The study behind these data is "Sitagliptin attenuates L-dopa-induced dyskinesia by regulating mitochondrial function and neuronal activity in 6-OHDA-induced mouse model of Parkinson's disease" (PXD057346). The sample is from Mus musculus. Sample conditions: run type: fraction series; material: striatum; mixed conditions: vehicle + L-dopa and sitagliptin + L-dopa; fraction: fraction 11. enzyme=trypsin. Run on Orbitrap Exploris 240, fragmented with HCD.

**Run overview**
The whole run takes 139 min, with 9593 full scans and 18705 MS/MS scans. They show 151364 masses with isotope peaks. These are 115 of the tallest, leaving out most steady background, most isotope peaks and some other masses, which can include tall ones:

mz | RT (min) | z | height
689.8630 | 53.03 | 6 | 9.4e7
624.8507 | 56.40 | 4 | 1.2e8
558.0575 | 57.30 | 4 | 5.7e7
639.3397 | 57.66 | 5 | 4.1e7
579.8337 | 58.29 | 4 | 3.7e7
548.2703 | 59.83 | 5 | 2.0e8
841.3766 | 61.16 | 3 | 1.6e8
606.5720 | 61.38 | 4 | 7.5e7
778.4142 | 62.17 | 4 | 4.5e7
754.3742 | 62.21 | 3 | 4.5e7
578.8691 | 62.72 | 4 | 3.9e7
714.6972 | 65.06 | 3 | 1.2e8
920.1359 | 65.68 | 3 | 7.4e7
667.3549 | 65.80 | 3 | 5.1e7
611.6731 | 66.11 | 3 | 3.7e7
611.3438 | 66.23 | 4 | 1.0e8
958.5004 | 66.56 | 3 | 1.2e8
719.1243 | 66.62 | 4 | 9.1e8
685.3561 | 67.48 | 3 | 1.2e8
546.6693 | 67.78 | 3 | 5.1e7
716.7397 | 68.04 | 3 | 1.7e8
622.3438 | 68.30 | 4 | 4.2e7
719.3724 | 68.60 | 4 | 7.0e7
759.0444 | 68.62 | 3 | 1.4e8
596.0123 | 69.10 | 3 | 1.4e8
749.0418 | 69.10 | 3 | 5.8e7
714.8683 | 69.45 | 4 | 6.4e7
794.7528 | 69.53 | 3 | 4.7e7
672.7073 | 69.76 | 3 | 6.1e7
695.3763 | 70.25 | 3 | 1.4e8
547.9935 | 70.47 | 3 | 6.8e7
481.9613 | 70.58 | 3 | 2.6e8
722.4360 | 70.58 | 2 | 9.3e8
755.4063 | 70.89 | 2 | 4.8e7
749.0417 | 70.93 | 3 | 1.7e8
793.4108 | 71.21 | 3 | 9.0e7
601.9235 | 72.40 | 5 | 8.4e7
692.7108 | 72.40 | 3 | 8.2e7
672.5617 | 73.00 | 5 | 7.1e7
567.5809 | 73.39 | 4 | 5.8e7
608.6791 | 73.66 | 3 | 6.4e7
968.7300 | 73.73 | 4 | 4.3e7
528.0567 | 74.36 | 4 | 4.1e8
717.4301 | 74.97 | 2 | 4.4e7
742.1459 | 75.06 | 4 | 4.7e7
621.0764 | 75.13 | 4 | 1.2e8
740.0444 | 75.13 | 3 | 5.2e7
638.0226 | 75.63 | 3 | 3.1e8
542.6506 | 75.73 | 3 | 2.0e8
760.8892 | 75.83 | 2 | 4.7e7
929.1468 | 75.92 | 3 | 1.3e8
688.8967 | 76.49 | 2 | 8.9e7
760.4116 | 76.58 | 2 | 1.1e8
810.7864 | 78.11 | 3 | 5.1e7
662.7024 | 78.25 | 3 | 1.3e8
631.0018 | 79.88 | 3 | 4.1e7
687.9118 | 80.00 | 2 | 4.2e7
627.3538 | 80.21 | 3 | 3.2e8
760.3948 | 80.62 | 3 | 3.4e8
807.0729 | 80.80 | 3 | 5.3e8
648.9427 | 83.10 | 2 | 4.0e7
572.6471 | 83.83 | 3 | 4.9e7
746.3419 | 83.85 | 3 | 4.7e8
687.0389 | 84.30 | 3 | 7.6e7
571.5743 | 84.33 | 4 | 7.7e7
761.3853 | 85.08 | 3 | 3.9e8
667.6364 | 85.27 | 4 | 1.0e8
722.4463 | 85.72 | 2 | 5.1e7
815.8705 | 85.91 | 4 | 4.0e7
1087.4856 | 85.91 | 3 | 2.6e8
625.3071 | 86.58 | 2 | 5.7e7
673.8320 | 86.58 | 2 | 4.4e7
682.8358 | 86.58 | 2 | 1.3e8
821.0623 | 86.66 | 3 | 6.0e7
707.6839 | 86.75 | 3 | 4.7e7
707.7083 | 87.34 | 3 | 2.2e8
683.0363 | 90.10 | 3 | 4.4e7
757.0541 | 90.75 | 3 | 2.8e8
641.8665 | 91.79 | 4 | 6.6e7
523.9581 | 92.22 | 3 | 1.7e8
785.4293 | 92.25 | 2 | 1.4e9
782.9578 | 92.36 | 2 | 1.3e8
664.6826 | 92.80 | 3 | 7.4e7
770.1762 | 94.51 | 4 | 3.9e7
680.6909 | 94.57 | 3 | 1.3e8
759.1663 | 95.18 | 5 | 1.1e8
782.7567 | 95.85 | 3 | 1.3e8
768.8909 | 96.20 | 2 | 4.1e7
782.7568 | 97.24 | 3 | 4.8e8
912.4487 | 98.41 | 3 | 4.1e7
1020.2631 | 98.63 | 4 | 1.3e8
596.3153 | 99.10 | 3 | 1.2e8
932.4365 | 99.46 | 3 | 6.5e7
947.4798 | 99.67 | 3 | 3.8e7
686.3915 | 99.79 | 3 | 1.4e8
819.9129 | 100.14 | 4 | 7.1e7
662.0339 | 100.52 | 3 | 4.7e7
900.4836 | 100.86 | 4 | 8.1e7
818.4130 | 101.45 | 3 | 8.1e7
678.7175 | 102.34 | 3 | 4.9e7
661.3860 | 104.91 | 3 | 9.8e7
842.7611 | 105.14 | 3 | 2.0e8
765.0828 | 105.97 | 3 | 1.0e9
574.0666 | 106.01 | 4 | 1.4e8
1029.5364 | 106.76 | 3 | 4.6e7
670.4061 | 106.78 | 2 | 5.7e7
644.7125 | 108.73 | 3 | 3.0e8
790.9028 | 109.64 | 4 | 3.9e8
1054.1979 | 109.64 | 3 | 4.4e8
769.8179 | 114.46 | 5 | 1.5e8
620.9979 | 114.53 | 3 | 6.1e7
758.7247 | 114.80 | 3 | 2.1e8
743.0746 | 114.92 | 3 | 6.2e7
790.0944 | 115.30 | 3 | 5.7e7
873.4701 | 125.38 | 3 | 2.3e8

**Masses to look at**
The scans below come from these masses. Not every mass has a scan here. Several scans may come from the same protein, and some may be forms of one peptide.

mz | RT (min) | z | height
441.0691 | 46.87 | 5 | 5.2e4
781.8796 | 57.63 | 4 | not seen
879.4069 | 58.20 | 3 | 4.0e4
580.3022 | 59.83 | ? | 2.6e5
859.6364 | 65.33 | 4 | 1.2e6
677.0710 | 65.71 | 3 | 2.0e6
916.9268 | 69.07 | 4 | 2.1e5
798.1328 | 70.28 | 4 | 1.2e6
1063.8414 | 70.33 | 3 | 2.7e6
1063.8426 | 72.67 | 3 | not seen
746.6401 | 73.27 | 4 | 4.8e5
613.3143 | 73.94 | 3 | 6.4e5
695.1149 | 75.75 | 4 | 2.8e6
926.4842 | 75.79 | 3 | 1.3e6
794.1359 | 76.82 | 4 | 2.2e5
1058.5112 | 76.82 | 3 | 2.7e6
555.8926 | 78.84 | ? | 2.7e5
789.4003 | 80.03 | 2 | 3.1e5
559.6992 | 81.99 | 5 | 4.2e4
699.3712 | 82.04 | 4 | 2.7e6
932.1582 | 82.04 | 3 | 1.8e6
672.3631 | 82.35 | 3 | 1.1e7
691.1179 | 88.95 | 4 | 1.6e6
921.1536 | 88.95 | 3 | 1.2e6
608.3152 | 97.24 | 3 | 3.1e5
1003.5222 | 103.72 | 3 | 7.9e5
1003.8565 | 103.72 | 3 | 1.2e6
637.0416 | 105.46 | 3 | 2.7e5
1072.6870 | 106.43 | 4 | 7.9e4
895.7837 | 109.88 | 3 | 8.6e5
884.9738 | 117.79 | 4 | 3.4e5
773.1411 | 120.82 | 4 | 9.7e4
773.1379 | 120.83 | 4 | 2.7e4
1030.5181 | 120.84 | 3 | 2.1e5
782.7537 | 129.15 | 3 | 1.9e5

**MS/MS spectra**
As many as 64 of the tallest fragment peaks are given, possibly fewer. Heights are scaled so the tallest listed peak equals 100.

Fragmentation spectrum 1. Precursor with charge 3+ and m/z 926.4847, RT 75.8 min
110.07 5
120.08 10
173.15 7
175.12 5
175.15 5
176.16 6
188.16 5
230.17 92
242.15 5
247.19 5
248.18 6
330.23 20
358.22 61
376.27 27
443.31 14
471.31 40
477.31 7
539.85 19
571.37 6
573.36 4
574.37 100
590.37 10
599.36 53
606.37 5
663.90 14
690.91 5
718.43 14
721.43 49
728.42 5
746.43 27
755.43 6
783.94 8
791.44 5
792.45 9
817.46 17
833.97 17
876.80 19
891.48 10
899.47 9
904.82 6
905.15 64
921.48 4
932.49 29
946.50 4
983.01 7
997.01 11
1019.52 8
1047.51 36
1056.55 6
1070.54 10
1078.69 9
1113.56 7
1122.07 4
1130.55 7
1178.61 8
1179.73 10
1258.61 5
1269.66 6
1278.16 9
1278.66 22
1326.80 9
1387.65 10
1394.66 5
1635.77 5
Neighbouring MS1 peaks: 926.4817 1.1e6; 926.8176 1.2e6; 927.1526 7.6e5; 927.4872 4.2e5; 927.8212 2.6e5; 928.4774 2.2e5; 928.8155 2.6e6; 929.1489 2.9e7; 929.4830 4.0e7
Peptide matches:
  (tmt)-QIQFADDM(ox)QEFTK(tmt)FPTK(tmt) (near certain)
From: S-adenosylhomocysteine hydrolase-like protein 1 (Ahcyl1, Q80SW1)
Peak annotations: immonium F = 120.08 | tag ion = 230.17 | int. IQ = 242.15 | a1 = 330.23 | b1 = 358.22 | y1 = 376.27 | a2 = 443.31 | b2 = 471.31 | y2 = 477.31 | y5++ = 539.85 | a3 = 571.37 | y3 = 574.37 | y6++ = 590.37 | b3 = 599.36 | int. FTK(tmt) = 606.37 | y7++ = 663.90 | a4 = 718.43 | y4 = 721.43 | y8++ = 728.42 | b4 = 746.43 | y9-NH3++ = 783.94 | y9++ = 792.45 | b5 = 817.46 | prec-CH4SO+++ = 905.15 | b6 = 932.49 | a7 = 1019.52 | b7 = 1047.51 | y5 = 1078.69 | b8-CH4SO = 1130.55 | y6 = 1179.73 | b9-CH4SO = 1258.61 | y7 = 1326.80 | b10-CH4SO = 1387.65

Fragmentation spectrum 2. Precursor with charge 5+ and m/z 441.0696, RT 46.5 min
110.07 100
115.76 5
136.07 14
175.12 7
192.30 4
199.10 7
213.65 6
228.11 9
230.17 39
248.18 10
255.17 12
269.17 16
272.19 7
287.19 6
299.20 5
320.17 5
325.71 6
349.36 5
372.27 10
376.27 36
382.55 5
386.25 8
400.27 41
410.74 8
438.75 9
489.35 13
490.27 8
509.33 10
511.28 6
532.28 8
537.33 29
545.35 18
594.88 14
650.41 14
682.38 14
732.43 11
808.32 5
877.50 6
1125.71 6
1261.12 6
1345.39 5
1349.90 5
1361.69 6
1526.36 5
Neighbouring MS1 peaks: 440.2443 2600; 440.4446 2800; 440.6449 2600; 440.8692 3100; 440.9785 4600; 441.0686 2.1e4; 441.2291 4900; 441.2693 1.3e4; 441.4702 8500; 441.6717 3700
Peptide matches:
  (tmt)-GLHLPEHVK(tmt)NEIK(tmt) (near certain)
From: Neurolysin, mitochondrial (Nln, Q91YP2)
Peak annotations: immonium H = 110.07 | tag ion = 230.17 | b3++ = 269.17 | b1 = 287.19 | b4++ = 325.71 | a2 = 372.27 | y1 = 376.27 | b2 = 400.27 | b6++ = 438.75 | y2 = 489.35 | a3 = 509.33 | b3 = 537.33 | y5++ = 545.35 | y6++ = 594.88 | b4 = 650.41 | y4 = 732.43

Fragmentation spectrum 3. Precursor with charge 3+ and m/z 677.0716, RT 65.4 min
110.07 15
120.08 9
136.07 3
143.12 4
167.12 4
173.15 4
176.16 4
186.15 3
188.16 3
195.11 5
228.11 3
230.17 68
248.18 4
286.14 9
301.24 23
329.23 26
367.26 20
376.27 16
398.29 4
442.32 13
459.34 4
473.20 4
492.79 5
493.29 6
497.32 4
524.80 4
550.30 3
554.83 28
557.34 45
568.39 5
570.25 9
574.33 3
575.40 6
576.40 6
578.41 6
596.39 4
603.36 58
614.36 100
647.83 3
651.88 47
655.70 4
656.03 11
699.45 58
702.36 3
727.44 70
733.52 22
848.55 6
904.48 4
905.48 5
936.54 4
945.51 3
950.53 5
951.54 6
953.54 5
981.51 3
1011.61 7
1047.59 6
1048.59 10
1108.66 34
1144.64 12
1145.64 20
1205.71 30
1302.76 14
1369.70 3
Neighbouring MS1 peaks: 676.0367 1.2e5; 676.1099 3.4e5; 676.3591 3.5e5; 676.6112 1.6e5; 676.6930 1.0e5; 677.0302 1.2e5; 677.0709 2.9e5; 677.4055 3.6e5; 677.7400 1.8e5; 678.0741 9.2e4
Peptide matches:
  (tmt)-VLDGIPPPYDK(tmt)K(tmt) (near certain)
From: Large ribosomal subunit protein uL13 (Rpl13a, P19253)
Peak annotations: immonium Y = 136.07 | int. PP-CO = 167.12 | int. PP = 195.11 | tag ion = 230.17 | int. LDG = 286.14 | a1 = 301.24 | b1 = 329.23 | y2++ = 367.26 | y1 = 376.27 | b2 = 442.32 | int. PPYD = 473.20 | y5++ = 554.83 | b3 = 557.34 | int. PPPYD = 570.25 | y6++ = 603.36 | b4 = 614.36 | y7++ = 651.88 | a5 = 699.45 | b5 = 727.44 | y2 = 733.52 | y3 = 848.55 | y4 = 1011.61 | y5 = 1108.66 | y6 = 1205.71 | y7 = 1302.76

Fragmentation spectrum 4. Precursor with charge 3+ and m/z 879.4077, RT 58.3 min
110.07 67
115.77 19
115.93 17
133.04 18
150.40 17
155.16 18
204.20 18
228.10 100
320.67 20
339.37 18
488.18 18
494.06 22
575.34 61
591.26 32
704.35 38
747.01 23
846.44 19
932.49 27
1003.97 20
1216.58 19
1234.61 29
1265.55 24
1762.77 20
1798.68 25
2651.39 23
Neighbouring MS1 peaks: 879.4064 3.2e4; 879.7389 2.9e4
Peptide matches:
  (tmt)-NSC(cam)IVC(cam)NMGHSNTEIDVTSLR (very likely)
From: S-adenosylhomocysteine hydrolase-like protein 1 (Ahcyl1, Q80SW1)
Peak annotations: immonium H = 110.07 | immonium C(cam) = 133.04 | y5 = 575.34 | b3 = 591.26 | b4 = 704.35 | y8 = 932.49 | y11 = 1234.61 | b9 = 1265.55

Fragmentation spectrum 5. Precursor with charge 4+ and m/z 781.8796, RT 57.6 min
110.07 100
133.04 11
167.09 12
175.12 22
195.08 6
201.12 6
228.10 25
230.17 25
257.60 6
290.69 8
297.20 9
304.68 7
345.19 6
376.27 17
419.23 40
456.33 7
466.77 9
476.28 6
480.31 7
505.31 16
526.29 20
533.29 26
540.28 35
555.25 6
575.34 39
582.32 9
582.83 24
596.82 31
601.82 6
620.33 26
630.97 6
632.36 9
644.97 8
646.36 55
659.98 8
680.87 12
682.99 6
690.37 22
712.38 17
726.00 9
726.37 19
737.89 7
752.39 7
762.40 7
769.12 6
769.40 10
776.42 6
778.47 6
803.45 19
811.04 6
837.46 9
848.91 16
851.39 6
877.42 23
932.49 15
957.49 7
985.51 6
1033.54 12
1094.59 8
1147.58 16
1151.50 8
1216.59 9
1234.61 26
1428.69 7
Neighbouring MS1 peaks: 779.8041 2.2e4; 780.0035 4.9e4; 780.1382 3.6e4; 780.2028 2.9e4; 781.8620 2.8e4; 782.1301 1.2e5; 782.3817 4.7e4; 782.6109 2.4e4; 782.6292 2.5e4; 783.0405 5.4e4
Against scan 4, the neutral mass is about 488.29 Da heavier. The peaks in common include scan 4's y5, y8 and y11.
Peptide matches:
  (tmt)-MK(tmt)NSC(cam)IVC(cam)NMGHSNTEIDVTSLR (near certain)
From: S-adenosylhomocysteine hydrolase-like protein 1 (Ahcyl1, Q80SW1)
Peak annotations: immonium H = 110.07 | immonium C(cam) = 133.04 | int. GH-CO = 167.09 | y1 = 175.12 | int. GH = 195.08 | int. VT = 201.12 | tag ion = 230.17 | y4 = 476.28 | b5++ = 540.28 | y5 = 575.34 | b6++ = 596.82 | b12+++ = 630.97 | b7++ = 646.36 | b13+++ = 659.98 | y6 = 690.37 | b8++ = 726.37 | y7 = 803.45 | b10++ = 848.91 | b11++ = 877.42 | y8 = 932.49 | y9 = 1033.54 | y10 = 1147.58 | y11-H2O = 1216.59 | y11 = 1234.61 | y13 = 1428.69

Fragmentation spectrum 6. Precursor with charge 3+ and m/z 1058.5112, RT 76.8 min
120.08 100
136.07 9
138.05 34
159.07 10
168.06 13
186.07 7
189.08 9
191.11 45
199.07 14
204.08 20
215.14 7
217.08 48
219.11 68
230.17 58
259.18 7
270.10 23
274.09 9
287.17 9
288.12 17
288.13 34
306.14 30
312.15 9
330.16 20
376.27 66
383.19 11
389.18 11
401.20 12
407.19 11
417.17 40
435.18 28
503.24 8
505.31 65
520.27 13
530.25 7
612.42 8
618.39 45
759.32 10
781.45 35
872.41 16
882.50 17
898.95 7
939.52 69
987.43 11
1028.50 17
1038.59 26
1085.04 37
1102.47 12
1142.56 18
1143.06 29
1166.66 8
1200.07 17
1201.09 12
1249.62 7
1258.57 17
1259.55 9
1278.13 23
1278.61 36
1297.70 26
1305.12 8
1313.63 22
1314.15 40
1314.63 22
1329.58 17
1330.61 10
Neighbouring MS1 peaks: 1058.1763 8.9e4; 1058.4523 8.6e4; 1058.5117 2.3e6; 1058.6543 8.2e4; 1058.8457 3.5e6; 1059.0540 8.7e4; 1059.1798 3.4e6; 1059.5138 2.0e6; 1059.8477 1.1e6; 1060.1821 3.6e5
Peptide matches:
  FASEIAGVDDLGTTGRGNDMQVGTYIEK(tmt) (near certain)
From: NADH-ubiquinone oxidoreductase 75 kDa subunit, mitochondrial (Ndufs1, Q91VD9)
Peak annotations: immonium F = 120.08 | immonium Y = 136.07 | int. AS = 159.07 | int. SE-CO = 189.08 | a2 = 191.11 | int. SE-H2O = 199.07 | int. SE = 217.08 | b2 = 219.11 | tag ion = 230.17 | int. ASE-H2O = 270.10 | int. ASE = 288.12 | b3-H2O = 288.13 | b3 = 306.14 | int. SEI-H2O = 312.15 | int. SEI = 330.16 | y1 = 376.27 | int. ASEI = 401.20 | a4 = 407.19 | b4-H2O = 417.17 | b4 = 435.18 | y2 = 505.31 | b5-H2O = 530.25 | y3 = 618.39 | y4 = 781.45 | b9-H2O = 872.41 | y5 = 882.50 | y14++ = 898.95 | y6 = 939.52 | b10-H2O = 987.43 | y17++ = 1028.50 | y7 = 1038.59 | y18++ = 1085.04 | y19++ = 1142.56 | y19++ iso1 = 1143.06 | y20++ = 1200.07 | b13-H2O = 1258.57 | y23-NH3++ = 1305.12 | y23++ = 1313.63

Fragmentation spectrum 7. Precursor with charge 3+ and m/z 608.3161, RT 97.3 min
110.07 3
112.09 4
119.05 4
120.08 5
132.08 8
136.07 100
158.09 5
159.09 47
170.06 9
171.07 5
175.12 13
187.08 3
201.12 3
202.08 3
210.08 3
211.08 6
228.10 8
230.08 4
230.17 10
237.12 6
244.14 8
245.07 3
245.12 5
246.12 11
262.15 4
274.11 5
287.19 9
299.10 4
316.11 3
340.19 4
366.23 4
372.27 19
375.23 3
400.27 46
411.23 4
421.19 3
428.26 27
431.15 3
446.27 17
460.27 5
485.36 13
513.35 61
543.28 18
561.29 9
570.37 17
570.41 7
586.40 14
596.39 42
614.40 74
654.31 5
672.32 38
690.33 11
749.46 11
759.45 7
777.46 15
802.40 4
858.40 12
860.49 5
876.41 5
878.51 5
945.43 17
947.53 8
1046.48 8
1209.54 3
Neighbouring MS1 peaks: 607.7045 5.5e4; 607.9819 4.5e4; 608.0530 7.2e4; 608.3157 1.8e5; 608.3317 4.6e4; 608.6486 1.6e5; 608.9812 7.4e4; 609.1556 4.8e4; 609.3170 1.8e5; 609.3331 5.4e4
Peptide matches:
  (tmt)-GLLTYTSWED(-h2o)ALSR (toss-up)
  (tmt)-GLLTYTSWE(-h2o)DALSR (long shot)
  (tmt)-GLLTYTSWEDALS(-h2o)R (long shot)
  (tmt)-GLLTYTS(-h2o)WEDALSR (long shot)
From: NADH-ubiquinone oxidoreductase 75 kDa subunit, mitochondrial (Ndufs1, Q91VD9), if the peptide is right
Peak annotations (best match): immonium R-NH3 = 112.09 | immonium Y = 136.07 | y1-NH3 = 158.09 | immonium W = 159.09 | y1 = 175.12 | int. LS = 201.12 | tag ion = 230.17 | y2-H2O = 244.14 | y2-NH3 = 245.12 | int. SW-CO = 246.12 | y2 = 262.15 | int. SW = 274.11 | b1 = 287.19 | a2 = 372.27 | y3 = 375.23 | b2 = 400.27 | y7-NH3++ = 421.19 | y4-H2O = 428.26 | y4 = 446.27 | a3 = 485.36 | b3 = 513.35 | y5 = 543.28 | a4 = 586.40 | b4-H2O = 596.39 | b4 = 614.40 | y6-H2O = 654.31 | y6 = 672.32 | a5 = 749.46 | b5-H2O = 759.45 | b5 = 777.46 | y7 = 858.40 | b6-H2O = 860.49 | b6 = 878.51 | y8 = 945.43 | b7-H2O = 947.53 | y9 = 1046.48 | y10 = 1209.54

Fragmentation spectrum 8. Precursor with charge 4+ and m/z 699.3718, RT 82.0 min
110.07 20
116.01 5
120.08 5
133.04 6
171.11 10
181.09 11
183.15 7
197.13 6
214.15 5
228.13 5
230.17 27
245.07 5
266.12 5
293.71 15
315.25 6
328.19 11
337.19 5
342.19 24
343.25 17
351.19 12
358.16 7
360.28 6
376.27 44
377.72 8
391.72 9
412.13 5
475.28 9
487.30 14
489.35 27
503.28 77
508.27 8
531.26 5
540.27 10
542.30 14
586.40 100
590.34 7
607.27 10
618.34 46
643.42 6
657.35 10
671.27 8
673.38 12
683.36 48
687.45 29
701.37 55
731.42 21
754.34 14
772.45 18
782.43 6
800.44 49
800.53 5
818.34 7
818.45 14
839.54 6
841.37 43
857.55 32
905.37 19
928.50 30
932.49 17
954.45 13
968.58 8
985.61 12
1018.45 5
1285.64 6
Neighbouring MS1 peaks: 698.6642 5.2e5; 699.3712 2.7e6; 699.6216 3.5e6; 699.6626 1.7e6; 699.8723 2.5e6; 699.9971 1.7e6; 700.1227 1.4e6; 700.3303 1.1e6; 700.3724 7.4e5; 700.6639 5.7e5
Peptide matches:
  (tmt)-LC(cam)PTVQLEDIC(cam)NHQGLTPLK(tmt) (near certain)
From: Transient receptor potential cation channel subfamily V member 2 (Trpv2, Q9WTR1)
Peak annotations: immonium H = 110.07 | immonium C(cam) = 133.04 | int. GL = 171.11 | int. VQ = 228.13 | tag ion = 230.17 | int. ED = 245.07 | int. HQ = 266.12 | y3++ = 293.71 | a1 = 315.25 | b1 = 343.25 | int. LED = 358.16 | y1 = 376.27 | int. C(cam)NH = 412.13 | a2 = 475.28 | y2 = 489.35 | b2 = 503.28 | y3 = 586.40 | a4 = 673.38 | b4-H2O = 683.36 | y4 = 687.45 | b4 = 701.37 | a5 = 772.45 | b5-H2O = 782.43 | b5 = 800.44 | y5 = 800.53 | y6-H2O = 839.54 | y6 = 857.55 | b6 = 928.50 | y7-NH3 = 968.58 | y7 = 985.61 | b9 = 1285.64
Probable co-eluting peptide: (tmt)-TVGMLSNM(ox)ISFYDM(ox)AR, 3+, precursor 699.66. Ions: b3 = 487.30 | b4 = 618.34 | y5 = 671.27 | b5 = 731.42 | y6 = 818.34 | b6 = 818.45 | y7 = 905.37 | b7 = 932.49 | y8 = 1018.45

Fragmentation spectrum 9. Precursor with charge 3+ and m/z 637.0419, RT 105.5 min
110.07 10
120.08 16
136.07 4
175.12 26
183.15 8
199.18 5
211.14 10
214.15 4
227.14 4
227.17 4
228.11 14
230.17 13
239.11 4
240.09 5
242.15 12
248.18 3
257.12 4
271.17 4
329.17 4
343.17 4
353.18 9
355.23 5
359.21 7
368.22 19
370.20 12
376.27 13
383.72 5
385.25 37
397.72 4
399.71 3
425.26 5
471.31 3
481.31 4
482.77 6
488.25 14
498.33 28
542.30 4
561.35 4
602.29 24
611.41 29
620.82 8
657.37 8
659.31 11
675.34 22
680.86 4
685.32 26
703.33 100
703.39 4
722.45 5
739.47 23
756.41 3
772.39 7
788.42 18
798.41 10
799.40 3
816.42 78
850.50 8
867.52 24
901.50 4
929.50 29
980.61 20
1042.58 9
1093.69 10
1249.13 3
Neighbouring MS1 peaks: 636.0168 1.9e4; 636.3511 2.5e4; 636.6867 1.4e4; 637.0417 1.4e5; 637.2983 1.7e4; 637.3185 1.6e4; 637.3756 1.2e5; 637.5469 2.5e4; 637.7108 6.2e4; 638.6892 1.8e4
Peptide matches:
  (tmt)-EENTIILQQLLPLR (near certain)
From: Neurolysin, mitochondrial (Nln, Q91YP2)
Peak annotations: y1 = 175.12 | int. LP-CO = 183.15 | int. II-CO = 199.18 | int. LP = 211.14 | int. LQ-CO = 214.15 | int. II = 227.17 | tag ion = 230.17 | int. LQ = 242.15 | int. QQ = 257.12 | y2-NH3 = 271.17 | int. ILQ = 355.23 | b1 = 359.21 | y3-NH3 = 368.22 | int. LQQ = 370.20 | y3 = 385.25 | y4-NH3 = 481.31 | b2 = 488.25 | y4 = 498.33 | b3 = 602.29 | y5 = 611.41 | a4 = 675.34 | b4-H2O = 685.32 | b4 = 703.33 | y6-NH3 = 722.45 | y6 = 739.47 | a5 = 788.42 | b5-H2O = 798.41 | b5 = 816.42 | y7-NH3 = 850.50 | y7 = 867.52 | a6 = 901.50 | b6 = 929.50 | y8 = 980.61 | b7 = 1042.58 | y9 = 1093.69

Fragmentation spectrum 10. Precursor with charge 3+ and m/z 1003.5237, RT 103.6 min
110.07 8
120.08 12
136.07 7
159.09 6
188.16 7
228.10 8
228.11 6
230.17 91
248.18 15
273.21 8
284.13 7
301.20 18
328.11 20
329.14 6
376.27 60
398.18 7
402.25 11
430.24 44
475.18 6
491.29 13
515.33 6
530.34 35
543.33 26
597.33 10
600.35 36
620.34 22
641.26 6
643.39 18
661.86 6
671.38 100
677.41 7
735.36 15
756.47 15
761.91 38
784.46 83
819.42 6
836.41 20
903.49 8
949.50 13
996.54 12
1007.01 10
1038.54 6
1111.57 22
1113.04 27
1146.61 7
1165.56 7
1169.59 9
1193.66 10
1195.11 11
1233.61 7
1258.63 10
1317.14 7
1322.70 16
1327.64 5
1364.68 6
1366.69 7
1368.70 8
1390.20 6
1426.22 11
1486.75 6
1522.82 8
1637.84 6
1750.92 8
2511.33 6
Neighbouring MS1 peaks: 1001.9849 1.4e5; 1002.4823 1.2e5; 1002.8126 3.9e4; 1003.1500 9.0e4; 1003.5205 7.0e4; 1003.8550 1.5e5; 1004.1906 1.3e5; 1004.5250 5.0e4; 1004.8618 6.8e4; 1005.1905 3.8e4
Peptide matches:
  (tmt)-AELGALPDDFIDSLEK(tmt)TDEDK(tmt) (near certain)
From: Neurolysin, mitochondrial (Nln, Q91YP2)
Peak annotations: immonium F = 120.08 | tag ion = 230.17 | a1 = 273.21 | b1 = 301.20 | int. PDD = 328.11 | y1 = 376.27 | a2 = 402.25 | b2 = 430.24 | int. PDDF = 475.18 | y2 = 491.29 | a3 = 515.33 | b3 = 543.33 | y6++ = 597.33 | b4 = 600.35 | y3 = 620.34 | a5 = 643.39 | y7++ = 661.86 | b5 = 671.38 | y4 = 735.36 | a6 = 756.47 | y9++ = 761.91 | b6 = 784.46 | y10++ = 819.42 | y5 = 836.41 | y12++ = 949.50 | b8 = 996.54 | y13++ = 1007.01 | b9 = 1111.57 | y15++ = 1113.04 | y16++ = 1169.59 | y6 = 1193.66 | b18++ = 1195.11 | y18++ = 1233.61 | b10 = 1258.63 | b20++ = 1317.14 | y7 = 1322.70 | b12 = 1486.75 | y9 = 1522.82 | y10 = 1637.84 | y11 = 1750.92

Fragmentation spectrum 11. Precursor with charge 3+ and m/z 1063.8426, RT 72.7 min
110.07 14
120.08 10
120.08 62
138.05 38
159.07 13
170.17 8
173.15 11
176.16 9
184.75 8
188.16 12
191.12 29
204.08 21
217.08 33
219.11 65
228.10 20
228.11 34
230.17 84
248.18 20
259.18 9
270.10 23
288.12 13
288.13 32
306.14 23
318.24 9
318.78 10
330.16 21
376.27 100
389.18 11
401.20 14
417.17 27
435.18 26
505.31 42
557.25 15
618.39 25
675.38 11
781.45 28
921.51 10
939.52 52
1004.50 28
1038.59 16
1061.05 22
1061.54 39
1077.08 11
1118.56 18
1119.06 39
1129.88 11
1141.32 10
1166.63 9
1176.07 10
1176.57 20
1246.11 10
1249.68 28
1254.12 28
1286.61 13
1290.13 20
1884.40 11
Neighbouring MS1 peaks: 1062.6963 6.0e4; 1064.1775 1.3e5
Against scan 6, this peptide measures about 15.99 Da heavier. The peaks in common include that scan's b3, b4, y1, y2, y3, y4, y6 and y7.
Peptide matches:
  FASEIAGVDDLGTTGRGNDM(ox)QVGTYIEK(tmt) (very likely)
From: NADH-ubiquinone oxidoreductase 75 kDa subunit, mitochondrial (Ndufs1, Q91VD9)
Peak annotations: immonium F = 120.08 | int. AS = 159.07 | a2 = 191.12 | int. SE = 217.08 | b2 = 219.11 | tag ion = 230.17 | int. ASE-H2O = 270.10 | int. ASE = 288.12 | b3-H2O = 288.13 | b3 = 306.14 | int. SEI = 330.16 | y1 = 376.27 | int. ASEI = 401.20 | b4-H2O = 417.17 | b4 = 435.18 | y2 = 505.31 | y3 = 618.39 | y4 = 781.45 | y6-H2O = 921.51 | y6 = 939.52 | y7 = 1038.59 | y8 = 1166.63 | y9-CH4SO = 1249.68

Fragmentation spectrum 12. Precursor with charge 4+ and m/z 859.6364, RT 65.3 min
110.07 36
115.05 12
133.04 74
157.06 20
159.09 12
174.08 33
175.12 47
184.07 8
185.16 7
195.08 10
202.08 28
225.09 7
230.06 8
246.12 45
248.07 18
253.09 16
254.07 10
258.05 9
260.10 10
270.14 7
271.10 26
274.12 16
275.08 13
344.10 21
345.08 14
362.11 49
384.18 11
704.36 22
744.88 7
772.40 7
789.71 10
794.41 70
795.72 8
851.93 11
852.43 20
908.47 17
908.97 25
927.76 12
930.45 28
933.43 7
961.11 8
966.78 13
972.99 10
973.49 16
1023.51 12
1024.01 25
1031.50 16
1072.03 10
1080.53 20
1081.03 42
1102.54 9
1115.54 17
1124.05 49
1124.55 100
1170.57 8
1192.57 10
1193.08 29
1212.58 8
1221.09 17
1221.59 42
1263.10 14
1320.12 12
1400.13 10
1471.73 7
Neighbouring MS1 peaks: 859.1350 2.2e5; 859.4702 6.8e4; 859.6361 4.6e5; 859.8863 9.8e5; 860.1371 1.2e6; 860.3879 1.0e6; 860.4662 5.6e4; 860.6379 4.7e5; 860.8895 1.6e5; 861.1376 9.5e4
Peptide matches:
  NSC(cam)IVC(cam)NM(ox)GHSNTEIDVTSLRTPELTWER (near certain)
From: S-adenosylhomocysteine hydrolase-like protein 1 (Ahcyl1, Q80SW1)
Peak annotations: immonium H = 110.07 | immonium C(cam) = 133.04 | immonium W = 159.09 | a2 = 174.08 | y1 = 175.12 | b2-H2O = 184.07 | int. GH = 195.08 | b2 = 202.08 | int. HS = 225.09 | int. SC(cam)-H2O = 230.06 | int. C(cam)I-CO = 246.12 | int. SC(cam) = 248.07 | int. VC(cam) = 260.10 | int. C(cam)I = 274.12 | int. C(cam)N = 275.08 | b3-H2O = 344.10 | b3-NH3 = 345.08 | b3 = 362.11 | y5 = 704.36 | y12++ = 744.88 | y13++ = 794.41 | y14++ = 851.93 | y14++ iso1 = 852.43 | y15++ = 908.47 | y15++ iso1 = 908.97 | y7 = 930.45 | y16++ = 972.99 | y16++ iso1 = 973.49 | y17++ = 1023.51 | y17++ iso1 = 1024.01 | y8 = 1031.50 | y18-NH3++ = 1072.03 | y18++ = 1080.53 | y18++ iso1 = 1081.03 | y19-NH3++ = 1115.54 | y19++ = 1124.05 | y19++ iso1 = 1124.55 | y9-NH3 = 1170.57 | y20++ = 1192.57 | y21-NH3++ = 1212.58 | y21++ = 1221.09 | y21++ iso1 = 1221.59 | y12-NH3 = 1471.73

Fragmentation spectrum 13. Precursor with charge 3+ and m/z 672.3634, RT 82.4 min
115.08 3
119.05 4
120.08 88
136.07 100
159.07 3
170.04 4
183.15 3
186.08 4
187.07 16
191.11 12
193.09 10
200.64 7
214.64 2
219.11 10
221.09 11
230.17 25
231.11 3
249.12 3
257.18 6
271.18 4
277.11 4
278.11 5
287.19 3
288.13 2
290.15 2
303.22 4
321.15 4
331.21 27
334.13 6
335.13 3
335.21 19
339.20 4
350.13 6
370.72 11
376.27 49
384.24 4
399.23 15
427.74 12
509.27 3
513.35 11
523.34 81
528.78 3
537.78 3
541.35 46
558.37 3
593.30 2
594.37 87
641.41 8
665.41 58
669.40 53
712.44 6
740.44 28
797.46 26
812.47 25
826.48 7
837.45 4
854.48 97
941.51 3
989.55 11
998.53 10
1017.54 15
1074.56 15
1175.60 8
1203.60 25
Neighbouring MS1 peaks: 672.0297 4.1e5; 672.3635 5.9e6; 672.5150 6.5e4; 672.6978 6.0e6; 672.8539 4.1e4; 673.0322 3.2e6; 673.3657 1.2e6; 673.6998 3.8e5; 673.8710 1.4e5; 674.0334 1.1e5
Peptide matches:
  (tmt)-TPIQAGGYGEFAAFK(tmt) (near certain)
From: Isoform 1 of Serine/threonine-protein kinase B-raf (Braf, P28028-1)
Peak annotations: immonium F = 120.08 | immonium Y = 136.07 | int. GE-CO = 159.07 | int. AGG = 186.08 | int. GE = 187.07 | int. FA-CO = 191.11 | int. GY-CO = 193.09 | int. FA = 219.11 | int. GY = 221.09 | tag ion = 230.17 | int. EF-CO = 249.12 | int. EF = 277.11 | int. GGY = 278.11 | int. FAA = 290.15 | a1 = 303.22 | b1 = 331.21 | int. GEF = 334.13 | int. GGYG = 335.13 | int. PIQ = 339.20 | int. YGE = 350.13 | y1 = 376.27 | a3 = 513.35 | y2 = 523.34 | b3 = 541.35 | y3 = 594.37 | a4 = 641.41 | y4 = 665.41 | b4 = 669.40 | a5 = 712.44 | b5 = 740.44 | b6 = 797.46 | y5 = 812.47 | a7 = 826.48 | b7-NH3 = 837.45 | b7 = 854.48 | y6 = 941.51 | a8 = 989.55 | y7 = 998.53 | b8 = 1017.54 | b9 = 1074.56 | a10 = 1175.60 | b10 = 1203.60

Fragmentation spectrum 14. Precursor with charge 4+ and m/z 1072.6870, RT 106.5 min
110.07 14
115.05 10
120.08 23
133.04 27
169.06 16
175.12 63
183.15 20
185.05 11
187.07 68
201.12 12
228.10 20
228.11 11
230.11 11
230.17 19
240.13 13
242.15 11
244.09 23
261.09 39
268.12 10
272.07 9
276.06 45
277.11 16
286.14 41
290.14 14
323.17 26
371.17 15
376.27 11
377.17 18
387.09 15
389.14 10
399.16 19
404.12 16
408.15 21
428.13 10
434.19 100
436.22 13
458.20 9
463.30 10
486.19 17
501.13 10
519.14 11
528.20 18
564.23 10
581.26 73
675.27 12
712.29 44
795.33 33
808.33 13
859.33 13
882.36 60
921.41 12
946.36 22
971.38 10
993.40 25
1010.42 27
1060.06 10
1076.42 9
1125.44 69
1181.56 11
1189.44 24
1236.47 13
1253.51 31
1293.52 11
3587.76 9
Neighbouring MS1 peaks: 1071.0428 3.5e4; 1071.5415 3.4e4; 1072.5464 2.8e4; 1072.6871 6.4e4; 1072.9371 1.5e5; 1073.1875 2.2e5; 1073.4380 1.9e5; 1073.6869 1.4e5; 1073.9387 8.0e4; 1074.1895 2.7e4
Peptide matches:
  EGVMEFLLANHPLDC(cam)PIC(cam)DQGGEC(cam)DLQDQSM(ox)MFGSDR (very likely)
From: NADH-ubiquinone oxidoreductase 75 kDa subunit, mitochondrial (Ndufs1, Q91VD9)
Peak annotations: immonium H = 110.07 | immonium F = 120.08 | immonium C(cam) = 133.04 | b2-H2O = 169.06 | y1 = 175.12 | b2 = 187.07 | int. GGE = 244.09 | b3-H2O = 268.12 | b3 = 286.14 | y2 = 290.14 | int. C(cam)PI = 371.17 | y3 = 377.17 | int. LDC(cam) = 389.14 | b4-H2O = 399.16 | int. C(cam)DQ = 404.12 | int. MEF = 408.15 | y4 = 434.19 | int. LANH = 436.22 | int. PLDC(cam) = 486.19 | b5-H2O = 528.20 | y5-NH3 = 564.23 | y5 = 581.26 | b6-H2O = 675.27 | y6 = 712.29 | y7-CH4SO = 795.33 | y7 = 859.33 | y8-CH4SO = 882.36 | y8 = 946.36 | y9-CH4SO = 1010.42 | y10-CH4SO = 1125.44 | y10 = 1189.44 | y11-CH4SO = 1253.51

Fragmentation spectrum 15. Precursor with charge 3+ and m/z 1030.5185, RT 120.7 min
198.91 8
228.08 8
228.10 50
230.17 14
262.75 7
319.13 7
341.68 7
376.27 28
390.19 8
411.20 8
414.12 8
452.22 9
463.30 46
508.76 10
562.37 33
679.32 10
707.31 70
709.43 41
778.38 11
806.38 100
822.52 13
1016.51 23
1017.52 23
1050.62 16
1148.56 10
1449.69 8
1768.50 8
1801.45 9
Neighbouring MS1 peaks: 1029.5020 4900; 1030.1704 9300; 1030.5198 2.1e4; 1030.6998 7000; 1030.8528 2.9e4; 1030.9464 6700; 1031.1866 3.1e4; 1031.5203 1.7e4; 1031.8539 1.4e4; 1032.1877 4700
Peptide matches:
  (tmt)-C(cam)STEVPLMC(cam)VNYDQLDLLFVSK(tmt) (very likely)
From: Isoform 1 of Serine/threonine-protein kinase B-raf (Braf, P28028-1) (or a close relative)
Peak annotations: tag ion = 230.17 | y1 = 376.27 | b1 = 390.19 | y2 = 463.30 | y3 = 562.37 | a4 = 679.32 | b4 = 707.31 | y4 = 709.43 | a5 = 778.38 | b5 = 806.38 | y5 = 822.52 | b7 = 1016.51 | b7 iso1 = 1017.52 | y7 = 1050.62

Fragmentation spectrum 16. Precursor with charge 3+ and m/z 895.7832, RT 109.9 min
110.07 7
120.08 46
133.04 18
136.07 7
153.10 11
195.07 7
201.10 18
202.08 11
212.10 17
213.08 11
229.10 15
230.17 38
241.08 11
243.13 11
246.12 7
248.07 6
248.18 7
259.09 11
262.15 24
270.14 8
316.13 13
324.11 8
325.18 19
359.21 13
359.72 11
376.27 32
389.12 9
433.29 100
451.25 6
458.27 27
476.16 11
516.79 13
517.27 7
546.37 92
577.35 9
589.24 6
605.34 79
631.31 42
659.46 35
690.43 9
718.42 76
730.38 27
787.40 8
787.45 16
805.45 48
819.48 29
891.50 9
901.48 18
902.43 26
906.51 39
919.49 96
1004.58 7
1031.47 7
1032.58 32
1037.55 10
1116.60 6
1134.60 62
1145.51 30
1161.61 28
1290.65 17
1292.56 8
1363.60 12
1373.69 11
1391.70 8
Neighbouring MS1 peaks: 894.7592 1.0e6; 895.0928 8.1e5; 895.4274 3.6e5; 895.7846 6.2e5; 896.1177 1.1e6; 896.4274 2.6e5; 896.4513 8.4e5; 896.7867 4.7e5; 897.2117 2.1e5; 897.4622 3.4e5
Peptide matches:
  (tmt)-EVFLSNLEETC(cam)PMSC(cam)ILGK(tmt) (near certain)
From: Protein polybromo-1 (Pbrm1, Q8BSQ9)
Peak annotations: immonium F = 120.08 | immonium C(cam) = 133.04 | int. PM-CO = 201.10 | int. SN = 202.08 | int. PM = 229.10 | tag ion = 230.17 | int. EE-H2O = 241.08 | int. LE = 243.13 | int. SC(cam) = 248.07 | int. EE = 259.09 | int. PMS = 316.13 | b1 = 359.21 | y1 = 376.27 | int. C(cam)PM = 389.12 | y2 = 433.29 | b2 = 458.27 | int. C(cam)PMS = 476.16 | y3 = 546.37 | a3 = 577.35 | int. PMSC(cam)I = 589.24 | b3 = 605.34 | y4 = 659.46 | a4 = 690.43 | b4 = 718.42 | b5 = 805.45 | y5 = 819.48 | a6 = 891.50 | b6-H2O = 901.48 | y6 = 906.51 | b6 = 919.49 | a7 = 1004.58 | b7 = 1032.58 | y7 = 1037.55 | y8-H2O = 1116.60 | y8 = 1134.60 | b8 = 1161.61 | b9 = 1290.65 | b10-H2O = 1373.69 | b10 = 1391.70

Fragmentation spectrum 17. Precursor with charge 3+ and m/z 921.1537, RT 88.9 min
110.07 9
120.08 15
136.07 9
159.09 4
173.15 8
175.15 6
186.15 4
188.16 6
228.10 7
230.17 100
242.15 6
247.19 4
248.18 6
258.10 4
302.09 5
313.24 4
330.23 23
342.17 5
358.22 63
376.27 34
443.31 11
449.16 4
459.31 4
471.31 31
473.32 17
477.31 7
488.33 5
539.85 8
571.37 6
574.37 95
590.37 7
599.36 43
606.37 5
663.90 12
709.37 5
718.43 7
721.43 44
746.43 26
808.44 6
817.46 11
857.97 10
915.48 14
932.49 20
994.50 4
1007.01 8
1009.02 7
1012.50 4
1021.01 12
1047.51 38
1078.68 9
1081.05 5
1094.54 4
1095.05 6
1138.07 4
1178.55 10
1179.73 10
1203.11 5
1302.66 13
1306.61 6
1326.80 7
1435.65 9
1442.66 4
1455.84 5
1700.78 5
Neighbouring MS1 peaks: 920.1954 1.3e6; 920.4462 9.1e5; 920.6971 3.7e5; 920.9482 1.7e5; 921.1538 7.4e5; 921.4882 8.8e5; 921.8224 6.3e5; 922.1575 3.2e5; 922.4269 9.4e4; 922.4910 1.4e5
Relative to scan 1, the neutral mass is about 15.99 Da lighter. Shared peaks include scan 1's y3, y4, y5, y5++, y6, y6++, y7 and y7++.
Peptide matches:
  (tmt)-QIQFADDMQEFTK(tmt)FPTK(tmt) (near certain)
From: S-adenosylhomocysteine hydrolase-like protein 1 (Ahcyl1, Q80SW1)
Peak annotations: immonium F = 120.08 | tag ion = 230.17 | int. IQ = 242.15 | int. QE = 258.10 | int. ADD = 302.09 | a1 = 330.23 | b1 = 358.22 | y1 = 376.27 | a2 = 443.31 | int. FADD = 449.16 | y2-H2O = 459.31 | b2 = 471.31 | y2 = 477.31 | y5++ = 539.85 | a3 = 571.37 | y3 = 574.37 | y6++ = 590.37 | b3 = 599.36 | int. FTK(tmt) = 606.37 | y7++ = 663.90 | a4 = 718.43 | y4 = 721.43 | b4 = 746.43 | b5 = 817.46 | y10++ = 857.97 | y11++ = 915.48 | b6 = 932.49 | b13-NH3++ = 1012.50 | b13++ = 1021.01 | b7 = 1047.51 | y5 = 1078.68 | b14++ = 1094.54 | b14++ iso1 = 1095.05 | b8 = 1178.55 | y6 = 1179.73 | b9 = 1306.61 | y7 = 1326.80 | b10 = 1435.65 | y8 = 1455.84

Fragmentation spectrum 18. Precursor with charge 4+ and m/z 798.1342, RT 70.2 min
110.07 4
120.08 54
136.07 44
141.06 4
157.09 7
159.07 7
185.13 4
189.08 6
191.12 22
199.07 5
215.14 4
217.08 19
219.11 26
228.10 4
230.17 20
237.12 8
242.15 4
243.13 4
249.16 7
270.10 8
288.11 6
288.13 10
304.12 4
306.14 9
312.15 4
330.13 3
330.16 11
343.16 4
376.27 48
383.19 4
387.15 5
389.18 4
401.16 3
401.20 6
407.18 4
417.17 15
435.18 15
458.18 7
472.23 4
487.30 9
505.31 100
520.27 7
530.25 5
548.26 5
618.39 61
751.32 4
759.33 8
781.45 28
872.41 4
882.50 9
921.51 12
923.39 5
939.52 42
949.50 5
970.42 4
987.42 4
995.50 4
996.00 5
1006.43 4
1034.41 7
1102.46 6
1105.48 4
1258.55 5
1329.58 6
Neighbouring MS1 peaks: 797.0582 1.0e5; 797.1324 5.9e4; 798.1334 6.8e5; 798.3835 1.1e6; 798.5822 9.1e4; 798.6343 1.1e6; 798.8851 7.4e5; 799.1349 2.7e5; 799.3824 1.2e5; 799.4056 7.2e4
The same neutral mass as scan 11, in a different charge state, but 2 min earlier. Shared peaks include that scan's b2, b3, b4, y1, y2, y3, y4 and y6.
Peptide matches:
  FASEIAGVDDLGTTGRGNDM(ox)QVGTYIEK(tmt) (very likely)
From: NADH-ubiquinone oxidoreductase 75 kDa subunit, mitochondrial (Ndufs1, Q91VD9)
Peak annotations: immonium F = 120.08 | immonium Y = 136.07 | int. AS-H2O = 141.06 | int. GV = 157.09 | int. AS = 159.07 | int. IA = 185.13 | int. SE-CO = 189.08 | a2 = 191.12 | int. SE-H2O = 199.07 | int. EI-CO = 215.14 | int. SE = 217.08 | b2 = 219.11 | tag ion = 230.17 | int. IAG = 242.15 | int. EI = 243.13 | int. ASE-H2O = 270.10 | int. ASE = 288.11 | b3-H2O = 288.13 | b3 = 306.14 | int. SEI-H2O = 312.15 | int. VDD = 330.13 | int. SEI = 330.16 | int. AGVD = 343.16 | y1 = 376.27 | int. GVDD = 387.15 | int. DDLG = 401.16 | int. ASEI = 401.20 | a4 = 407.18 | b4-H2O = 417.17 | b4 = 435.18 | y2-H2O = 487.30 | y2 = 505.31 | a5 = 520.27 | b5-H2O = 530.25 | b5 = 548.26 | y3 = 618.39 | y4 = 781.45 | b9-H2O = 872.41 | y5 = 882.50 | y6-H2O = 921.51 | y6 = 939.52 | b10-H2O = 987.42

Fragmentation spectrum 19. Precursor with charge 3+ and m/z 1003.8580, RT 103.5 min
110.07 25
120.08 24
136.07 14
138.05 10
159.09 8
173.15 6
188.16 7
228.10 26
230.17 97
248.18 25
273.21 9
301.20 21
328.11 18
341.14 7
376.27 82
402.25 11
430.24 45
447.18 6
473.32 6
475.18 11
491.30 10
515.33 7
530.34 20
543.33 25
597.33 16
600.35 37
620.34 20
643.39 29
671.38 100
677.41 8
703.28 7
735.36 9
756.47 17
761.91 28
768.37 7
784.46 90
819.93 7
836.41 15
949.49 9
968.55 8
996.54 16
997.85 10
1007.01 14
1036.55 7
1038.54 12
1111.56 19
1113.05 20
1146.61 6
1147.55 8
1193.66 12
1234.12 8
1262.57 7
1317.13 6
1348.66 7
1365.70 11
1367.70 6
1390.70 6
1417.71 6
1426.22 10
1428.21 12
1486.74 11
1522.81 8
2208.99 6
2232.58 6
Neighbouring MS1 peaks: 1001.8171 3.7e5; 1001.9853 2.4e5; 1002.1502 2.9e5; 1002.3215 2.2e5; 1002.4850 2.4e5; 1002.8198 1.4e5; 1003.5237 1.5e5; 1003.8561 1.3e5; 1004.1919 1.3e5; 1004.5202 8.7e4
Peptide matches:
  (tmt)-AELGALPDDFIDSLEK(tmt)TDEDK(tmt) with an M+1 precursor (near certain)
From: Neurolysin, mitochondrial (Nln, Q91YP2)
Peak annotations: immonium F = 120.08 | tag ion = 230.17 | a1 = 273.21 | b1 = 301.20 | int. PDD = 328.11 | y1 = 376.27 | a2 = 402.25 | b2 = 430.24 | int. PDDF = 475.18 | y2 = 491.30 | a3 = 515.33 | b3 = 543.33 | y6++ = 597.33 | b4 = 600.35 | y3 = 620.34 | a5 = 643.39 | b5 = 671.38 | int. PDDFID = 703.28 | y4 = 735.36 | a6 = 756.47 | y9++ = 761.91 | b6 = 784.46 | y5 = 836.41 | y12++ = 949.49 | a8 = 968.55 | b8 = 996.54 | prec-NH3+++ = 997.85 | y13++ = 1007.01 | b9 = 1111.56 | y15++ = 1113.05 | y6 = 1193.66 | b20++ = 1317.13 | b12 = 1486.74 | y9 = 1522.81

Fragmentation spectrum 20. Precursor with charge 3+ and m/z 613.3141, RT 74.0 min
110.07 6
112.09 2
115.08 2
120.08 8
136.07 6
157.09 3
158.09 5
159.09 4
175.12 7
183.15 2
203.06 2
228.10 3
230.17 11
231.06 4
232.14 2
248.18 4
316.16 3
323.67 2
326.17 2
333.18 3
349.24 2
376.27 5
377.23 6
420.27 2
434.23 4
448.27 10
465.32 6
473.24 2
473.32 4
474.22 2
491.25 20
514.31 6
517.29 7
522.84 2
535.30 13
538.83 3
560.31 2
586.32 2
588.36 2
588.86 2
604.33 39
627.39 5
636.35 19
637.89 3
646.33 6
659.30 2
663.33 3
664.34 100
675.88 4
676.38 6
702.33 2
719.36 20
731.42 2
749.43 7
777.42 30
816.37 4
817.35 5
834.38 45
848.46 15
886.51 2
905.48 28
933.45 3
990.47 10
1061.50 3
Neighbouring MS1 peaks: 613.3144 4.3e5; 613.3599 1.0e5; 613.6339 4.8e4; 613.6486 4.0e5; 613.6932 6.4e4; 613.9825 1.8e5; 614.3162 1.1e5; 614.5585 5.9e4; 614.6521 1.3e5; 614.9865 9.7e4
Peptide matches:
  (tmt)-FASEIAGVDDLGTTGR (near certain)
From: NADH-ubiquinone oxidoreductase 75 kDa subunit, mitochondrial (Ndufs1, Q91VD9)
Peak annotations: immonium R-NH3 = 112.09 | immonium F = 120.08 | int. GV = 157.09 | y1-NH3 = 158.09 | y1 = 175.12 | int. DD-CO = 203.06 | tag ion = 230.17 | int. DD = 231.06 | y2 = 232.14 | y3-NH3 = 316.16 | y3 = 333.18 | a1 = 349.24 | b1 = 377.23 | a2 = 420.27 | y4 = 434.23 | b2 = 448.27 | y5-H2O = 473.24 | y5-NH3 = 474.22 | y5 = 491.25 | b3-H2O = 517.29 | b3 = 535.30 | y6-H2O = 586.32 | y6 = 604.33 | a4 = 636.35 | b4-H2O = 646.33 | b4 = 664.34 | y7-NH3 = 702.33 | y7 = 719.36 | a5 = 749.43 | b5 = 777.42 | y8-H2O = 816.37 | y8-NH3 = 817.35 | y8 = 834.38 | b6 = 848.46 | b7 = 905.48 | y9 = 933.45 | y10 = 990.47 | y11 = 1061.50

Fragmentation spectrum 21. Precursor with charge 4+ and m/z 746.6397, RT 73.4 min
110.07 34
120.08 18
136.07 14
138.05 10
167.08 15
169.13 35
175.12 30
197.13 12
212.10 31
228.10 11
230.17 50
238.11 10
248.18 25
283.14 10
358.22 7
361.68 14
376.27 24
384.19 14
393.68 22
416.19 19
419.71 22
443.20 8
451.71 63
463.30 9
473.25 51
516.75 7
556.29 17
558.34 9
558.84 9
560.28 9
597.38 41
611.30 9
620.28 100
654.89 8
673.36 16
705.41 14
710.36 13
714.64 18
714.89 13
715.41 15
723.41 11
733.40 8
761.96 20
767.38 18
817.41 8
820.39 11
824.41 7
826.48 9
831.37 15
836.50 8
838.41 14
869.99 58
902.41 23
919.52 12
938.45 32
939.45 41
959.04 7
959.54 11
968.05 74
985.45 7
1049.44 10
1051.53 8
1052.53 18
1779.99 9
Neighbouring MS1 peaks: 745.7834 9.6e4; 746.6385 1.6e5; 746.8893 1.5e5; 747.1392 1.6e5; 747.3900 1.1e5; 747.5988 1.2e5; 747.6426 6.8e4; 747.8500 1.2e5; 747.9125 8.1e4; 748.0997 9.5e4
Peptide matches:
  (tmt)-QDM(ox)PNAM(ox)PVSELTDK(tmt)LGLQHLR (near certain)
From: ADP-ribosylation factor 5 (Arf5, P84084)
Peak annotations: immonium H = 110.07 | int. PV-CO = 169.13 | y1 = 175.12 | int. PV = 197.13 | int. PN = 212.10 | tag ion = 230.17 | int. PNA = 283.14 | b1 = 358.22 | b2 = 473.25 | b3-CH4SO = 556.29 | y8++ = 597.38 | b3 = 620.28 | y9++ = 654.89 | y10++ = 705.41 | y6 = 723.41 | y11++ = 761.96 | b5-CH4SO = 767.38 | y12++ = 826.48 | b5 = 831.37 | y7 = 836.50 | b6-CH4SO = 838.41 | y13++ = 869.99 | b6 = 902.41 | y14++ = 919.52 | y15-H2O++ = 959.04 | y15-NH3++ = 959.54 | y15++ = 968.05 | b7-CH4SO = 985.45 | b7 = 1049.44

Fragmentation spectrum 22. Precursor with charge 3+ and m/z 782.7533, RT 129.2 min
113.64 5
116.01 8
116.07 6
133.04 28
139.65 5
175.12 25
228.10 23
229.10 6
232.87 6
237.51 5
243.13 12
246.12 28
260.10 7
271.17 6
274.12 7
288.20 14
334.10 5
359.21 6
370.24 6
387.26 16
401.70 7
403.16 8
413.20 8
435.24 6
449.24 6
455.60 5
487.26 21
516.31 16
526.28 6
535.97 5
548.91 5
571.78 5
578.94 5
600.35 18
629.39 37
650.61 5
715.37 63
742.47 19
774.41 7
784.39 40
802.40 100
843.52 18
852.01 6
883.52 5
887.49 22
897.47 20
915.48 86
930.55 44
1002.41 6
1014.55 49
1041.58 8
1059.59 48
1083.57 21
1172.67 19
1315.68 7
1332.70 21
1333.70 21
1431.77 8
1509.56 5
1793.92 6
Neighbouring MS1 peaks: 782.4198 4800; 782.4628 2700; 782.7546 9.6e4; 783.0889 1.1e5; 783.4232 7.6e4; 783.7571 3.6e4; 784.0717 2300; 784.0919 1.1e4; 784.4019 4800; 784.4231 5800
Peptide matches:
  (tmt)-EQLDSLVC(cam)LESTILEVLR (near certain)
From: Cytochrome P450 7B1 (Cyp7b1, Q60991)
Peak annotations: immonium C(cam) = 133.04 | y1 = 175.12 | int. LE = 243.13 | int. C(cam)L-CO = 246.12 | int. VC(cam) = 260.10 | y2-NH3 = 271.17 | int. C(cam)L = 274.12 | y2 = 288.20 | b1 = 359.21 | y3-NH3 = 370.24 | y3 = 387.26 | int. C(cam)LE = 403.16 | b2 = 487.26 | y4 = 516.31 | b3 = 600.35 | y5 = 629.39 | b4 = 715.37 | y6 = 742.47 | a5 = 774.41 | b5-H2O = 784.39 | b5 = 802.40 | y7 = 843.52 | a6 = 887.49 | b6-H2O = 897.47 | b6 = 915.48 | y8 = 930.55 | b7 = 1014.55 | y9-H2O = 1041.58 | y9 = 1059.59 | y10 = 1172.67 | y11 = 1332.70 | y11 iso1 = 1333.70 | y12 = 1431.77

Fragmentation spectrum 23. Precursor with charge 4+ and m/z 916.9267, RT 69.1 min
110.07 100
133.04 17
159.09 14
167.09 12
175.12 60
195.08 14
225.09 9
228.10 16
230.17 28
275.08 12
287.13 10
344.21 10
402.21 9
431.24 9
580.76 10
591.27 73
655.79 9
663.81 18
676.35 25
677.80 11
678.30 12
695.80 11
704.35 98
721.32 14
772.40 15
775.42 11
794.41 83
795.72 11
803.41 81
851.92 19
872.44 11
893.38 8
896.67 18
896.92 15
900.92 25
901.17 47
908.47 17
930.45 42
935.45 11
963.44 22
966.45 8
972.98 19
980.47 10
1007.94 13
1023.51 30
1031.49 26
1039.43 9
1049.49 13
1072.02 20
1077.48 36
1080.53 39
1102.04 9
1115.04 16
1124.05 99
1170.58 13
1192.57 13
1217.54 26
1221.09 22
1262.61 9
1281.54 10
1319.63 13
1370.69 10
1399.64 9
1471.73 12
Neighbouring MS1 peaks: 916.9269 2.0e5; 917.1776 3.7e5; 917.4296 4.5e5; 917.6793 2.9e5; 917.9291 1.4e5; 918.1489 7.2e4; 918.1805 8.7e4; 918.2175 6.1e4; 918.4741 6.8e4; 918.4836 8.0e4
Relative to scan 12, the neutral mass is about 229.16 Da heavier. The peaks in common include scan 12's y14++, y15++, y16++, y17++, y18++, y19++, y20++ and y21++. Moved by the same mass: scan 12's b2 to 431.24, b3 to 591.27.
Peptide matches:
  (tmt)-NSC(cam)IVC(cam)NM(ox)GHSNTEIDVTSLRTPELTWER (near certain)
From: S-adenosylhomocysteine hydrolase-like protein 1 (Ahcyl1, Q80SW1)
Peak annotations: immonium H = 110.07 | immonium C(cam) = 133.04 | immonium W = 159.09 | int. GH-CO = 167.09 | y1 = 175.12 | int. GH = 195.08 | int. HS = 225.09 | tag ion = 230.17 | int. C(cam)N = 275.08 | y2-NH3 = 287.13 | b1 = 344.21 | b2 = 431.24 | b3 = 591.27 | a4 = 676.35 | b4 = 704.35 | a5 = 775.42 | y13++ = 794.41 | b5 = 803.41 | y14++ = 851.92 | prec-CH4SO++++ = 900.92 | prec-CH4SO++++ iso1 = 901.17 | y15++ = 908.47 | y7 = 930.45 | a6 = 935.45 | b6 = 963.44 | y16++ = 972.98 | y17++ = 1023.51 | y8 = 1031.49 | b16++ = 1039.43 | a7 = 1049.49 | y18-NH3++ = 1072.02 | b7 = 1077.48 | y18++ = 1080.53 | y19-H2O++ = 1115.04 | y19++ = 1124.05 | y9-NH3 = 1170.58 | y20++ = 1192.57 | b9-CH4SO = 1217.54 | y21++ = 1221.09 | b9 = 1281.54 | y11-NH3 = 1370.69 | y12-NH3 = 1471.73

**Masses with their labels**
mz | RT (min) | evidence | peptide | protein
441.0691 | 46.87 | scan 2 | (tmt)-GLHLPEHVK(tmt)NEIK(tmt) | Nln
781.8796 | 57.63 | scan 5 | (tmt)-MK(tmt)NSC(cam)IVC(cam)NMGHSNTEIDVTSLR | Ahcyl1
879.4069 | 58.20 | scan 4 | (tmt)-NSC(cam)IVC(cam)NMGHSNTEIDVTSLR | Ahcyl1
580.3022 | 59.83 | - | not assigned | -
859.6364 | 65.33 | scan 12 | NSC(cam)IVC(cam)NM(ox)GHSNTEIDVTSLRTPELTWER | Ahcyl1
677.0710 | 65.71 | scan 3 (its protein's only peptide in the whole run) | (tmt)-VLDGIPPPYDK(tmt)K(tmt) | Rpl13a (rests on one peptide)
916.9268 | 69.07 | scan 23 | (tmt)-NSC(cam)IVC(cam)NM(ox)GHSNTEIDVTSLRTPELTWER | Ahcyl1
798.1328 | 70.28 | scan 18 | FASEIAGVDDLGTTGRGNDM(ox)QVGTYIEK(tmt) | Ndufs1
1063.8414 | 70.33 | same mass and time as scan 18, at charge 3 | FASEIAGVDDLGTTGRGNDM(ox)QVGTYIEK(tmt) | Ndufs1
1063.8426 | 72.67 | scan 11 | FASEIAGVDDLGTTGRGNDM(ox)QVGTYIEK(tmt) | Ndufs1
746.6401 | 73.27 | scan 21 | (tmt)-QDM(ox)PNAM(ox)PVSELTDK(tmt)LGLQHLR | Arf5
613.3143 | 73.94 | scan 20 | (tmt)-FASEIAGVDDLGTTGR | Ndufs1
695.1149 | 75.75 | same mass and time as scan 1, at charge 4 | (tmt)-QIQFADDM(ox)QEFTK(tmt)FPTK(tmt) | Ahcyl1
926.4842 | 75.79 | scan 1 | (tmt)-QIQFADDM(ox)QEFTK(tmt)FPTK(tmt) | Ahcyl1
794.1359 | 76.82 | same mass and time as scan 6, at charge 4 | FASEIAGVDDLGTTGRGNDMQVGTYIEK(tmt) | Ndufs1
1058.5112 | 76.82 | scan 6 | FASEIAGVDDLGTTGRGNDMQVGTYIEK(tmt) | Ndufs1
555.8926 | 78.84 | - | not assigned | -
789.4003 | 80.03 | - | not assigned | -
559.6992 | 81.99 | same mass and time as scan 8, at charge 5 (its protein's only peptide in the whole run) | (tmt)-LC(cam)PTVQLEDIC(cam)NHQGLTPLK(tmt) | Trpv2 (rests on one peptide)
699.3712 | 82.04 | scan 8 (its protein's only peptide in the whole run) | (tmt)-LC(cam)PTVQLEDIC(cam)NHQGLTPLK(tmt) | Trpv2 (rests on one peptide)
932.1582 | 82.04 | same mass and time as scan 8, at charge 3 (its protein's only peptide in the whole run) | (tmt)-LC(cam)PTVQLEDIC(cam)NHQGLTPLK(tmt) | Trpv2 (rests on one peptide)
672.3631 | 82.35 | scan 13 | (tmt)-TPIQAGGYGEFAAFK(tmt) | Braf
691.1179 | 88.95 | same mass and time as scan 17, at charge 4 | (tmt)-QIQFADDMQEFTK(tmt)FPTK(tmt) | Ahcyl1
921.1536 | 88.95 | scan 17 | (tmt)-QIQFADDMQEFTK(tmt)FPTK(tmt) | Ahcyl1
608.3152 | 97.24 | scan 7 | (tmt)-GLLTYTSWED(-h2o)ALSR (only a guess) | Ndufs1, if the peptide is right
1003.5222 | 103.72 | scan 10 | (tmt)-AELGALPDDFIDSLEK(tmt)TDEDK(tmt) | Nln
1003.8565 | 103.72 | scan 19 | (tmt)-AELGALPDDFIDSLEK(tmt)TDEDK(tmt) with an M+1 precursor | Nln
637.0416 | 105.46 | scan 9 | (tmt)-EENTIILQQLLPLR | Nln
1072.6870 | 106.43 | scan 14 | EGVMEFLLANHPLDC(cam)PIC(cam)DQGGEC(cam)DLQDQSM(ox)MFGSDR | Ndufs1
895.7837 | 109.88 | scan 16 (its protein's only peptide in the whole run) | (tmt)-EVFLSNLEETC(cam)PMSC(cam)ILGK(tmt) | Pbrm1 (rests on one peptide)
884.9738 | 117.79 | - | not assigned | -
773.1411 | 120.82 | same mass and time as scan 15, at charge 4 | (tmt)-C(cam)STEVPLMC(cam)VNYDQLDLLFVSK(tmt) | Braf (or a close relative)
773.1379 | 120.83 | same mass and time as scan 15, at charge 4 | (tmt)-C(cam)STEVPLMC(cam)VNYDQLDLLFVSK(tmt) | Braf (or a close relative)
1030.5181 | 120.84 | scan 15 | (tmt)-C(cam)STEVPLMC(cam)VNYDQLDLLFVSK(tmt) | Braf (or a close relative)
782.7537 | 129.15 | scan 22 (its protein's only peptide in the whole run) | (tmt)-EQLDSLVC(cam)LESTILEVLR | Cyp7b1 (rests on one peptide)

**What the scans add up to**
- Scans 1, 4, 5, 12, 17 and 23: 4 peptides of S-adenosylhomocysteine hydrolase-like protein 1 (Ahcyl1, Q80SW1). These scans cover residues 41-57 and 388-418 of its 530 residues.
- Scans 2, 9, 10 and 19: 3 peptides of Neurolysin, mitochondrial (Nln, Q91YP2). These scans cover residues 177-189, 218-238 and 274-287 of its 704 residues.
- Scans 6, 11, 14, 18 and 20: 3 peptides of NADH-ubiquinone oxidoreductase 75 kDa subunit, mitochondrial (Ndufs1, Q91VD9). These scans cover residues 114-150 and 185-212 of its 727 residues. Scan 7 may belong here too.
- Scans 13 and 15: 2 peptides of Isoform 1 of Serine/threonine-protein kinase B-raf (Braf, P28028-1). These scans cover residues 256-277 and 790-804 of its 804 residues. 1 of the peptides could also come from a close relative.